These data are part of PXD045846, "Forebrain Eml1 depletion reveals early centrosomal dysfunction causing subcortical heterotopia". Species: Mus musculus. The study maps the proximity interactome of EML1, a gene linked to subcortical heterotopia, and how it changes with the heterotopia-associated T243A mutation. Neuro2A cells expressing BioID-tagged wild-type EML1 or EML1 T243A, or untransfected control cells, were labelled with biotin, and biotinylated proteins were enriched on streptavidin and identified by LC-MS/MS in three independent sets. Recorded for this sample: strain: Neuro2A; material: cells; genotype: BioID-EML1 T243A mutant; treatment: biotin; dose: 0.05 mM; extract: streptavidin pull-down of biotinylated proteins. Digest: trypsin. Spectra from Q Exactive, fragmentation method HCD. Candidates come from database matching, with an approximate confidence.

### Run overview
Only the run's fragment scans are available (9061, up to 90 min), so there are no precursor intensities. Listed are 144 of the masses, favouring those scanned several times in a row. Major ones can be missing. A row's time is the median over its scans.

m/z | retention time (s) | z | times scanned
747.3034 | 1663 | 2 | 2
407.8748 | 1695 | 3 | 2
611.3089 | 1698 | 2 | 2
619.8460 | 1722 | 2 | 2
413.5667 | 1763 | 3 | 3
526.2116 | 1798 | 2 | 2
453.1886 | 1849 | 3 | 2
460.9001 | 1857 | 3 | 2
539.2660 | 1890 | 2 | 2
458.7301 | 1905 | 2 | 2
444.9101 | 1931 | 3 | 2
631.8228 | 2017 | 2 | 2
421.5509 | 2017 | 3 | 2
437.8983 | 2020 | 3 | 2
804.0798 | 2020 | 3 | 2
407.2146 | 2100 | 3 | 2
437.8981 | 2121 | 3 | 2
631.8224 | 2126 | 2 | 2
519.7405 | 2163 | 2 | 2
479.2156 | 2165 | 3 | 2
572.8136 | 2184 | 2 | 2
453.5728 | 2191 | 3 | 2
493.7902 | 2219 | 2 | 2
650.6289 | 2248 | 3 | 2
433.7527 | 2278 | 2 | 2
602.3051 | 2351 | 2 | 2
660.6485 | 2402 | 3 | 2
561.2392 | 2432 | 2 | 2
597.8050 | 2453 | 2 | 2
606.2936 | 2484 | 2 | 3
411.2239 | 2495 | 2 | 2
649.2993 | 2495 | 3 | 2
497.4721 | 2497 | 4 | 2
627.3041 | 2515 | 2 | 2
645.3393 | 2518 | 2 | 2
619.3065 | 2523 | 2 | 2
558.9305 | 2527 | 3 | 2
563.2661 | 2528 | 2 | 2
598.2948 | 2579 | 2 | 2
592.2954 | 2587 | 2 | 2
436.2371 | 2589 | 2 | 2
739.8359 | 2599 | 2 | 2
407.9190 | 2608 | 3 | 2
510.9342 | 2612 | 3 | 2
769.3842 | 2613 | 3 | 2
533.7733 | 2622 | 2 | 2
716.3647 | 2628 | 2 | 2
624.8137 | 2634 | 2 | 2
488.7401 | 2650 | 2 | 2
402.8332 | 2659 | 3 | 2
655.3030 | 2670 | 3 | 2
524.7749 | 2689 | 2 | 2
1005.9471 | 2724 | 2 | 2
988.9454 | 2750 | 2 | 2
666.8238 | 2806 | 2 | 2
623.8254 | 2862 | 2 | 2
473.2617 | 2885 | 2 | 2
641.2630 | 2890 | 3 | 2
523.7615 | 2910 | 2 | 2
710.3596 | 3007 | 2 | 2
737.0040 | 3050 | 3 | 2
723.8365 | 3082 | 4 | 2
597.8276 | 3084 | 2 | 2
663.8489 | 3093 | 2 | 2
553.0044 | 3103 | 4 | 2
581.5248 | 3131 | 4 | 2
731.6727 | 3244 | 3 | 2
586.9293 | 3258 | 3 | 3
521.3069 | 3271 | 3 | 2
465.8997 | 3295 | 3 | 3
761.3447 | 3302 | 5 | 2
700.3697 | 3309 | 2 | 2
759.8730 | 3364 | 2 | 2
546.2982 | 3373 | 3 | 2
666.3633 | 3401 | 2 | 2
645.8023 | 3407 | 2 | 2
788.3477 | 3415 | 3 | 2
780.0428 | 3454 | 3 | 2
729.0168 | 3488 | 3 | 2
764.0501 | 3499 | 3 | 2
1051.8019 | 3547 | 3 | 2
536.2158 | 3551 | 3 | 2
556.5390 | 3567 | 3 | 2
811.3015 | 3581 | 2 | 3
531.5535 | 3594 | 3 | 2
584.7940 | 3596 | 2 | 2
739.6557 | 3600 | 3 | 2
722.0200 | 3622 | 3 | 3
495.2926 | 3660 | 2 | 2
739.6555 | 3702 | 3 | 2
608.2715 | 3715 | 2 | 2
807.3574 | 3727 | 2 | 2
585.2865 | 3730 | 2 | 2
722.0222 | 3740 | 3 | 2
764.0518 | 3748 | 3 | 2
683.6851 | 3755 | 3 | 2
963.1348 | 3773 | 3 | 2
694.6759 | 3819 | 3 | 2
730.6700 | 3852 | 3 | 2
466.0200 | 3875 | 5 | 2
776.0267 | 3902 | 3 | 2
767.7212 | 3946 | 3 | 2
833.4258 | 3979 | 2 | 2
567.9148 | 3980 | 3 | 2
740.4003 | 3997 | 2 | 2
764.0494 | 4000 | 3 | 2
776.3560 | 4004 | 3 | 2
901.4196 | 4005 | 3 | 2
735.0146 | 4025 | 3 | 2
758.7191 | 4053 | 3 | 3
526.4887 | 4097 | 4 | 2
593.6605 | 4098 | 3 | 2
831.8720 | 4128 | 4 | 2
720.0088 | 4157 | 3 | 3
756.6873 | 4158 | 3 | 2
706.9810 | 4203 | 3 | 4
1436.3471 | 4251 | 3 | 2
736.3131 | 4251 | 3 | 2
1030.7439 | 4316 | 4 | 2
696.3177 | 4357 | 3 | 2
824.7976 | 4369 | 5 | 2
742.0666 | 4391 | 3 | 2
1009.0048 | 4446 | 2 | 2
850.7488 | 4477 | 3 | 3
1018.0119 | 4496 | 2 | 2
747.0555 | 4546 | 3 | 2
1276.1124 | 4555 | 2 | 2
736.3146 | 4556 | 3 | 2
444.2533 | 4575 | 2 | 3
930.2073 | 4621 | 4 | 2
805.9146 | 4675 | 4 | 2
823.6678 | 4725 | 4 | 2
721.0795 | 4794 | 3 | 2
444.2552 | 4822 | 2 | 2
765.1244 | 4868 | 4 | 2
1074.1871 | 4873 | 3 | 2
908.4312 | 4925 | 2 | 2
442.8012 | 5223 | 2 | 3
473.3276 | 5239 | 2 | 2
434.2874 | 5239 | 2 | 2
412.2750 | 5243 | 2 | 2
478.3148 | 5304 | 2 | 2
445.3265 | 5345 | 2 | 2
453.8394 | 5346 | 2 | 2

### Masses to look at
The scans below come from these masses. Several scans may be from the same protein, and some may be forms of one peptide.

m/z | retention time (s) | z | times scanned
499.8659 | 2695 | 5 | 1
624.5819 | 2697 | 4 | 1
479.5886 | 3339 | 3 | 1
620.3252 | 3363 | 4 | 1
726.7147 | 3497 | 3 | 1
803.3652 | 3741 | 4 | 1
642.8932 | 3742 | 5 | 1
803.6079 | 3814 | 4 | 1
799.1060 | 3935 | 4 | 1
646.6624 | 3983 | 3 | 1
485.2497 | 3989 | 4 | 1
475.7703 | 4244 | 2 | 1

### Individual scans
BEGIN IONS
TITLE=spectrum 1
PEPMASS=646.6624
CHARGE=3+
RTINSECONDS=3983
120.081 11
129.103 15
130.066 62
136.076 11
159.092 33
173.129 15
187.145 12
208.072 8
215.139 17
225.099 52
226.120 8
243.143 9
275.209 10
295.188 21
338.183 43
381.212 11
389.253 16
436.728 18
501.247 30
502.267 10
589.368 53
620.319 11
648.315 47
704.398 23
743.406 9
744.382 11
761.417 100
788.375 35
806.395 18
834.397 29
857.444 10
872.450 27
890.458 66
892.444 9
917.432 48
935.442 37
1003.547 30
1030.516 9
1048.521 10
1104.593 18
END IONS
Call: SHLYFWTLEGN[Deamidated]SLNKK - secure, 99%
Peak identities: 120.081 -> imm F, 129.103 -> y1-H2O, 136.076 -> imm Y, 159.092 -> imm W, 187.145 -> int TL-CO, 215.139 -> int TL, 225.099 -> b2, 243.143 -> int NK, 275.209 -> y2, 295.188 -> y5 2+, 338.183 -> b3, 381.212 -> y7 2+, 389.253 -> y3, 436.728 -> y8-H2O 2+, 501.247 -> b4, 589.368 -> y5, 620.319 -> a5, 648.315 -> b5, 704.398 -> y6, 743.406 -> y7-H2O, 761.417 -> y7, 806.395 -> a6, 834.397 -> b6, 857.444 -> y14 2+, 872.450 -> y8-H2O, 890.458 -> y8, 917.432 -> b7-H2O, 935.442 -> b7, 1003.547 -> y9, 1030.516 -> b8-H2O, 1048.521 -> b8, 1104.593 -> y10

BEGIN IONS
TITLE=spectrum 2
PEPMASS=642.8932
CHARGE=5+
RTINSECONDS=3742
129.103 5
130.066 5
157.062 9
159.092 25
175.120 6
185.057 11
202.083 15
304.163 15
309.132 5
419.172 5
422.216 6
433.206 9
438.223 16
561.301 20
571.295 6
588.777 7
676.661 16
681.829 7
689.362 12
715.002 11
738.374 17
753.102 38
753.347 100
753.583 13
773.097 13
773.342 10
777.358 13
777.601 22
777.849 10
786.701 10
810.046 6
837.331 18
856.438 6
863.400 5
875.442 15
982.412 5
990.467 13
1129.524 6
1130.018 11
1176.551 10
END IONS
Call: SNGGGHLC[Carbamidomethyl]AVDDSNDHVLSVWDWQKEER - secure, 99%
Peak identities: 159.092 -> imm W, 175.120 -> y1, 185.057 -> b2-NH3, 202.083 -> b2, 304.163 -> y2, 309.132 -> int GGGH, 419.172 -> b9-NH3 2+, 433.206 -> y3, 438.223 -> y6 2+, 561.301 -> y4, 571.295 -> y13 3+, 588.777 -> y8 2+, 676.661 -> y16 3+, 681.829 -> y10 2+, 689.362 -> y5, 715.002 -> y17 3+, 738.374 -> y11 2+, 753.347 -> y18 3+, 810.046 -> y20 3+, 837.331 -> b9-NH3, 856.438 -> y13 2+, 863.400 -> y21 3+, 875.442 -> y6, 990.467 -> y7, 1129.524 -> y18 2+, 1130.018 -> y18 2+ 13C, 1176.551 -> y8

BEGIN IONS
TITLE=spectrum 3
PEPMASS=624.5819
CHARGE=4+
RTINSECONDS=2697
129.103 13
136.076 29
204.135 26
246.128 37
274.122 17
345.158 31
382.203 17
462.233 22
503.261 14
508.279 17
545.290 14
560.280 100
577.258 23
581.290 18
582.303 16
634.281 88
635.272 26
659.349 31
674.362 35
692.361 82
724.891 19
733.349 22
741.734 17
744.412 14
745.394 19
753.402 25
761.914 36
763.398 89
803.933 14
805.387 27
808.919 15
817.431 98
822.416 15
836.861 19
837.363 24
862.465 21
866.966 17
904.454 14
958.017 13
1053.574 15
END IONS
Call: C[Carbamidomethyl]LAVHPDRITIATGQVAGTSKDGK - probable, 90%
Peak identities: 129.103 -> y1-H2O, 204.135 -> y2, 246.128 -> a2, 274.122 -> b2, 345.158 -> b3, 382.203 -> y8 2+, 545.290 -> b15 3+, 581.290 -> b5, 582.303 -> b10 2+, 674.362 -> b12 2+, 692.361 -> y7, 724.891 -> b13 2+, 745.394 -> y8-H2O, 753.402 -> b14 2+, 763.398 -> y8, 808.919 -> b15-NH3 2+, 817.431 -> b15 2+, 862.465 -> y9, 866.966 -> b16 2+, 958.017 -> y19 2+

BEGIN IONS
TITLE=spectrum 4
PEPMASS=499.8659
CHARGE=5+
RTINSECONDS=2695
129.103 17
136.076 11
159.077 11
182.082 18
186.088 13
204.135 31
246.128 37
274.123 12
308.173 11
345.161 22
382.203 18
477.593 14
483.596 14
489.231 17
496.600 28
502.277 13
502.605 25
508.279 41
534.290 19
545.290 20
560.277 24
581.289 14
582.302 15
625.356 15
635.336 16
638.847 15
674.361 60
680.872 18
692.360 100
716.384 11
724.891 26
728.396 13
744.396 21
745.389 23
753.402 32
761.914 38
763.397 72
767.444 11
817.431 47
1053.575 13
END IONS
The same neutral mass as scan 3, in a different charge state and at about the same time. Shared peaks include that scan's b13 2+, b14 2+, b15 2+, b15 3+, y2, y7, y8 and y8 2+.
Call: C[Carbamidomethyl]LAVHPDRITIATGQVAGTSKDGK - secure, 99%
Peak identities: 129.103 -> y1-H2O, 159.077 -> int TG, 186.088 -> int GQ, 204.135 -> y2, 246.128 -> a2, 274.123 -> b2, 308.173 -> int AVH, 345.161 -> b3, 382.203 -> y8 2+, 483.596 -> b13 3+, 502.605 -> b14 3+, 534.290 -> y5, 545.290 -> b15 3+, 581.289 -> b5, 582.302 -> b10 2+, 635.336 -> y6, 638.847 -> b11 2+, 674.361 -> b12 2+, 692.360 -> y7, 716.384 -> b13-NH3 2+, 724.891 -> b13 2+, 744.396 -> b14-H2O 2+, 745.389 -> y8-H2O, 753.402 -> b14 2+, 763.397 -> y8, 817.431 -> b15 2+

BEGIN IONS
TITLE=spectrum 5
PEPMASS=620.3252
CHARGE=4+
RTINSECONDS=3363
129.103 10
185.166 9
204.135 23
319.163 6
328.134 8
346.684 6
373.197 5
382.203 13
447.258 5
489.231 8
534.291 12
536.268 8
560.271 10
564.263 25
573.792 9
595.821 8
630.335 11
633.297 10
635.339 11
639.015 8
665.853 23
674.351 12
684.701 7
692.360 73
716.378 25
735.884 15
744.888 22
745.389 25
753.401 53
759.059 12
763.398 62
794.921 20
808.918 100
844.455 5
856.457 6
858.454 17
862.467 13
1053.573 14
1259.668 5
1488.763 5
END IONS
Against scan 4, the neutral mass is about 17.02 Da lighter. The peaks in common include that scan's y2, y5, y6, y7, y8 and y8 2+. Shifted by that mass, divided by the ion's charge: that scan's b3 to 328.134, b5 to 564.263, b10 2+ to 573.792, b11 2+ to 630.335, b12 2+ to 665.853.
Call: C[Pyro-carbamidomethyl]LAVHPDRITIATGQVAGTSKDGK - favoured, 70%
Peak identities: 129.103 -> y1-H2O, 204.135 -> y2, 319.163 -> y3, 328.134 -> b3, 346.684 -> y7 2+, 373.197 -> y8-H2O 2+, 382.203 -> y8 2+, 447.258 -> y4, 534.291 -> y5, 536.268 -> a5, 564.263 -> b5, 573.792 -> b10 2+, 630.335 -> b11 2+, 635.339 -> y6, 639.015 -> y19 3+, 665.853 -> b12 2+, 674.351 -> y7-H2O, 684.701 -> y20 3+, 692.360 -> y7, 716.378 -> b13 2+, 735.884 -> b14-H2O 2+, 744.888 -> b14 2+, 745.389 -> y8-H2O, 759.059 -> b22 3+, 763.398 -> y8, 808.918 -> b15 2+, 844.455 -> y9-H2O, 858.454 -> b16 2+, 862.467 -> y9, 1259.668 -> b11, 1488.763 -> b14

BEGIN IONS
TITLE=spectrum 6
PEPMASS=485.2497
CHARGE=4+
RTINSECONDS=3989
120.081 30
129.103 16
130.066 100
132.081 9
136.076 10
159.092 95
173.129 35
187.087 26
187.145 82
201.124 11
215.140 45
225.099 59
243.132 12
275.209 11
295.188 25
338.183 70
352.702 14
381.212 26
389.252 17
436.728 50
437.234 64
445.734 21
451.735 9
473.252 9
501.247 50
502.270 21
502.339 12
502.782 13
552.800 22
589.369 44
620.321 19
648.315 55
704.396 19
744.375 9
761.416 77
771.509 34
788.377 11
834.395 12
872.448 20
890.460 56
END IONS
Same neutral mass as scan 1, at another charge and at about the same time. Shared peaks include scan 1's y2, y3, y5, y5 2+, y6, y7, y7 2+ and y8.
Call: SHLYFWTLEGN[Deamidated]SLNKK - secure, 99%
Peak identities: 120.081 -> imm F, 129.103 -> y1-H2O, 136.076 -> imm Y, 159.092 -> imm W, 173.129 -> int SL-CO, 187.145 -> int TL-CO, 201.124 -> int SL, 215.140 -> int TL, 225.099 -> b2, 243.132 -> int LE, 275.209 -> y2, 295.188 -> y5 2+, 338.183 -> b3, 352.702 -> y6 2+, 381.212 -> y7 2+, 389.252 -> y3, 436.728 -> y8-H2O 2+, 445.734 -> y8 2+, 473.252 -> a4, 501.247 -> b4, 502.339 -> y4, 552.800 -> y10 2+, 589.369 -> y5, 620.321 -> a5, 648.315 -> b5, 704.396 -> y6, 761.416 -> y7, 834.395 -> b6, 872.448 -> y8-H2O, 890.460 -> y8

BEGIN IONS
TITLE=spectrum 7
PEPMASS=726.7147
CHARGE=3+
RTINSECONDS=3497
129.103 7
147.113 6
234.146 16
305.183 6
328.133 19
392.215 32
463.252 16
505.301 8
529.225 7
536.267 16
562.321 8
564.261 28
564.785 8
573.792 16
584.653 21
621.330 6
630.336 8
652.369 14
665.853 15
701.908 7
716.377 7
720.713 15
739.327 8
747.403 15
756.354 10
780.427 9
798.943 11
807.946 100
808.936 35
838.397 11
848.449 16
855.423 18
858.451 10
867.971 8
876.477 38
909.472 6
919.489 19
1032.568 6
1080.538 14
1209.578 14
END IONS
Call: C[Pyro-carbamidomethyl]LAVHPDRITIATGQVAGTSK - favoured, 70%
Peak identities: 129.103 -> y1-H2O, 147.113 -> y1, 234.146 -> y2, 328.133 -> b3, 392.215 -> y4, 463.252 -> y5, 536.267 -> a5, 562.321 -> y6, 564.261 -> b5, 564.785 -> b10-H2O 2+, 573.792 -> b10 2+, 621.330 -> b11-H2O 2+, 630.336 -> b11 2+, 665.853 -> b12 2+, 701.908 -> y14 2+, 716.377 -> b13 2+, 720.713 -> parent-H2O 3+, 747.403 -> y8, 798.943 -> y16-H2O 2+, 807.946 -> y16 2+, 848.449 -> y9, 858.451 -> b16 2+, 867.971 -> y17-NH3 2+, 876.477 -> y17 2+, 919.489 -> y10, 1032.568 -> y11

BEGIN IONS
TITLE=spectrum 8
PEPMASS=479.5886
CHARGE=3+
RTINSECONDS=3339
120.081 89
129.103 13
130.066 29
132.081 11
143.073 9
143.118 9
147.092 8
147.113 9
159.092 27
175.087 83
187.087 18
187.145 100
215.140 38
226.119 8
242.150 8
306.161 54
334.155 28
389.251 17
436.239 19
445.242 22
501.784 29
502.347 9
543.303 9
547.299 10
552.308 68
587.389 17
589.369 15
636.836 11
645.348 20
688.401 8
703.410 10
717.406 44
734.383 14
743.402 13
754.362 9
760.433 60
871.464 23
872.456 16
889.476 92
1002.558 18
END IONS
Call: FWTLEGNSLNKK - secure, 99%
Peak identities: 120.081 -> imm F, 129.103 -> y1-H2O, 147.113 -> y1, 159.092 -> imm W, 187.145 -> int TL-CO, 215.140 -> int TL, 306.161 -> a2, 334.155 -> b2, 389.251 -> y3, 436.239 -> y8-H2O 2+, 445.242 -> y8 2+, 501.784 -> y9 2+, 543.303 -> y10-H2O 2+, 552.308 -> y10 2+, 589.369 -> y5, 636.836 -> y11-NH3 2+, 645.348 -> y11 2+, 703.410 -> y6, 743.402 -> y7-NH3, 760.433 -> y7, 871.464 -> y8-H2O, 872.456 -> y8-NH3, 889.476 -> y8, 1002.558 -> y9

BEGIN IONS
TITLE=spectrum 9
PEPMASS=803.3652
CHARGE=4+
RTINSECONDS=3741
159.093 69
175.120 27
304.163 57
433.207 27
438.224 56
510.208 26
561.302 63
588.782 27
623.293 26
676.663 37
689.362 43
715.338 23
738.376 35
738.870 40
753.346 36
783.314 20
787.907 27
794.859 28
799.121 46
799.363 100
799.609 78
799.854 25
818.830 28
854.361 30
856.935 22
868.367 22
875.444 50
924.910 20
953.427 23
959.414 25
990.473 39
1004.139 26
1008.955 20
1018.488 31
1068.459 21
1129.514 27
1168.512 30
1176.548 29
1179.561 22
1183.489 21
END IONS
Same neutral mass as scan 2, at another charge and at about the same time. Recurring here: scan 2's y6 2+, y7, y8, y8 2+, y11 2+, y16 3+, y18 2+ and y18 3+.
Call: SNGGGHLC[Carbamidomethyl]AVDDSNDHVLSVWDWQKEER - secure, 99%
Peak identities: 159.093 -> imm W, 175.120 -> y1, 304.163 -> y2, 433.207 -> y3, 438.224 -> y6 2+, 510.208 -> b6, 561.302 -> y4, 588.782 -> y8 2+, 623.293 -> b7, 676.663 -> y16 3+, 689.362 -> y5, 738.376 -> y11 2+, 753.346 -> y18 3+, 787.907 -> y12 2+, 818.830 -> b16 2+, 854.361 -> b9, 868.367 -> b17 2+, 875.444 -> y6, 924.910 -> b18 2+, 953.427 -> b10, 959.414 -> b19-H2O 2+, 990.473 -> y7, 1008.955 -> b20-H2O 2+, 1068.459 -> b11, 1129.514 -> y18 2+, 1168.512 -> b22 2+, 1176.548 -> y8, 1183.489 -> b12

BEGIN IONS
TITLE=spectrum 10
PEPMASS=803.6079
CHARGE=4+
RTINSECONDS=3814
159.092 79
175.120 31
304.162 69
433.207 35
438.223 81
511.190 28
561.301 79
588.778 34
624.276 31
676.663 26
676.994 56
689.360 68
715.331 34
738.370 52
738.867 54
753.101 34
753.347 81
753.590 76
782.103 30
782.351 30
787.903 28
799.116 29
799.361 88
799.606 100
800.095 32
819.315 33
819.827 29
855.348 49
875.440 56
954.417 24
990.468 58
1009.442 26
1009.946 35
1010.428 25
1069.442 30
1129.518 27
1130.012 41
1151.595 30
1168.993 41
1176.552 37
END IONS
Compared with scan 9, this peptide measures about 0.97 Da heavier. Shared peaks include scan 9's y7, y8, y8 2+, y11 2+, y12 2+, y16 3+, y18 2+ and y18 3+. Shifted by that mass: that scan's b6 to 511.190, b7 to 624.276, b9 to 855.348, b10 to 954.417, b11 to 1069.442.
Call: SN[Deamidated]GGGHLC[Carbamidomethyl]AVDDSNDHVLSVWDWQKEER - probable, 95%
Peak identities: 159.092 -> imm W, 175.120 -> y1, 304.162 -> y2, 433.207 -> y3, 438.223 -> y6 2+, 511.190 -> b6, 561.301 -> y4, 588.778 -> y8 2+, 624.276 -> b7, 676.663 -> y16 3+, 676.994 -> y16 3+ 13C, 689.360 -> y5, 738.370 -> y11 2+, 738.867 -> y11 2+ 13C, 753.101 -> y26 4+, 753.347 -> y18 3+, 787.903 -> y12 2+, 799.116 -> parent-H2O 4+, 799.361 -> parent-NH3 4+, 799.606 -> parent-NH3 4+ 13C, 819.315 -> b16 2+, 855.348 -> b9, 875.440 -> y6, 954.417 -> b10, 990.468 -> y7, 1009.442 -> b20-H2O 2+, 1009.946 -> b20-NH3 2+, 1069.442 -> b11, 1129.518 -> y18 2+, 1130.012 -> y18 2+ 13C, 1168.993 -> b22 2+, 1176.552 -> y8

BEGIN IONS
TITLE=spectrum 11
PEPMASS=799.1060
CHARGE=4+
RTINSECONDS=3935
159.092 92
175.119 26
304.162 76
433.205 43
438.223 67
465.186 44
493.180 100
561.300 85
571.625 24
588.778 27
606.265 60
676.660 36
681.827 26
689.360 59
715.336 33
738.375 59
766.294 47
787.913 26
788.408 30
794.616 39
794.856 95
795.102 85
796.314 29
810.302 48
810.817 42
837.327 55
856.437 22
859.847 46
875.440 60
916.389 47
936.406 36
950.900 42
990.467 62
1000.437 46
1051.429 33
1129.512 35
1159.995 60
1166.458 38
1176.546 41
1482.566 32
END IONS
Against scan 2, the neutral mass is about 17.03 Da lighter. Shared peaks include scan 2's y7, y8, y8 2+, y10 2+, y11 2+, y13 2+, y16 3+ and y18 2+.
Call: SN[Ammonia-loss]GGGHLC[Carbamidomethyl]AVDDSNDHVLSVWDWQKEER - favoured, 65%
Peak identities: 159.092 -> imm W, 175.119 -> y1, 304.162 -> y2, 433.205 -> y3, 438.223 -> y6 2+, 465.186 -> a6, 493.180 -> b6, 561.300 -> y4, 588.778 -> y8 2+, 606.265 -> b7, 676.660 -> y16 3+, 681.827 -> y10 2+, 689.360 -> y5, 738.375 -> y11 2+, 766.294 -> b8, 794.856 -> parent-NH3 4+, 795.102 -> parent-NH3 4+ 13C, 837.327 -> b9, 856.437 -> y13 2+, 859.847 -> b17 2+, 875.440 -> y6, 916.389 -> b18 2+, 936.406 -> b10, 950.900 -> b19-H2O 2+, 990.467 -> y7, 1000.437 -> b20-H2O 2+, 1051.429 -> b11, 1129.512 -> y18 2+, 1159.995 -> b22 2+, 1166.458 -> b12, 1176.546 -> y8, 1482.566 -> b15

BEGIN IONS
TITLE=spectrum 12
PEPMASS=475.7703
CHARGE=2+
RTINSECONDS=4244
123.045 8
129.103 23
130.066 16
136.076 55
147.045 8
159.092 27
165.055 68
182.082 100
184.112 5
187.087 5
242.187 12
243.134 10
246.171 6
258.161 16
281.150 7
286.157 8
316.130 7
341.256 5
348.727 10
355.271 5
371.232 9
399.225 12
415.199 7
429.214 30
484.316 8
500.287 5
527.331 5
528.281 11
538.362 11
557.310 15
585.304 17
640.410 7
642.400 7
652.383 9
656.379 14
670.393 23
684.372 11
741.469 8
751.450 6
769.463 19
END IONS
Call: LKLEWVY - secure, 98%
Peak identities: 136.076 -> imm Y, 159.092 -> imm W, 182.082 -> y1, 242.187 -> b2, 243.134 -> int LE, 258.161 -> int WV-CO, 281.150 -> y2, 286.157 -> int WV, 316.130 -> int EW, 355.271 -> b3, 371.232 -> int KLE, 415.199 -> int EWV, 429.214 -> int LEW, 484.316 -> b4, 528.281 -> int LEWV, 557.310 -> int KLEW, 642.400 -> a5, 652.383 -> b5-H2O, 670.393 -> b5, 741.469 -> a6, 751.450 -> b6-H2O, 769.463 -> b6

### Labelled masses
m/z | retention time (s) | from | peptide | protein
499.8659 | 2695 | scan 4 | C[Carbamidomethyl]LAVHPDRITIATGQVAGTSKDGK | Eml1
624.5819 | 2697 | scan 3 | C[Carbamidomethyl]LAVHPDRITIATGQVAGTSKDGK | Eml1
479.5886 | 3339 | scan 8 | FWTLEGNSLNKK | Eml1
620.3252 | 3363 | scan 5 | C[Pyro-carbamidomethyl]LAVHPDRITIATGQVAGTSKDGK (uncertain) | Eml1, if the peptide is right
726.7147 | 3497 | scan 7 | C[Pyro-carbamidomethyl]LAVHPDRITIATGQVAGTSK (uncertain) | Eml1, if the peptide is right
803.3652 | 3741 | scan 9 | SNGGGHLC[Carbamidomethyl]AVDDSNDHVLSVWDWQKEER | Eml1
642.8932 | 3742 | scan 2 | SNGGGHLC[Carbamidomethyl]AVDDSNDHVLSVWDWQKEER | Eml1
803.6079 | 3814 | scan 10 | SN[Deamidated]GGGHLC[Carbamidomethyl]AVDDSNDHVLSVWDWQKEER | Eml1
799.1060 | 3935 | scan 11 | SN[Ammonia-loss]GGGHLC[Carbamidomethyl]AVDDSNDHVLSVWDWQKEER (uncertain) | Eml1, if the peptide is right
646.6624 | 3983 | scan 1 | SHLYFWTLEGN[Deamidated]SLNKK | Eml1
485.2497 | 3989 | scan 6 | SHLYFWTLEGN[Deamidated]SLNKK | Eml1
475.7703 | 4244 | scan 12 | LKLEWVY | Eml1 (or a close relative)

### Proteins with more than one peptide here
- Scans 1, 2, 3, 4, 6, 8, 9, 10 and 12: 5 peptides of Echinoderm microtubule-associated protein-like 1 (Eml1, Q05BC3). These scans cover residues 220-226, 275-298, 335-362 and 392-407 of its 814 residues. 1 of the peptides could also come from a close relative. Scans 5, 7 and 11 may belong here too.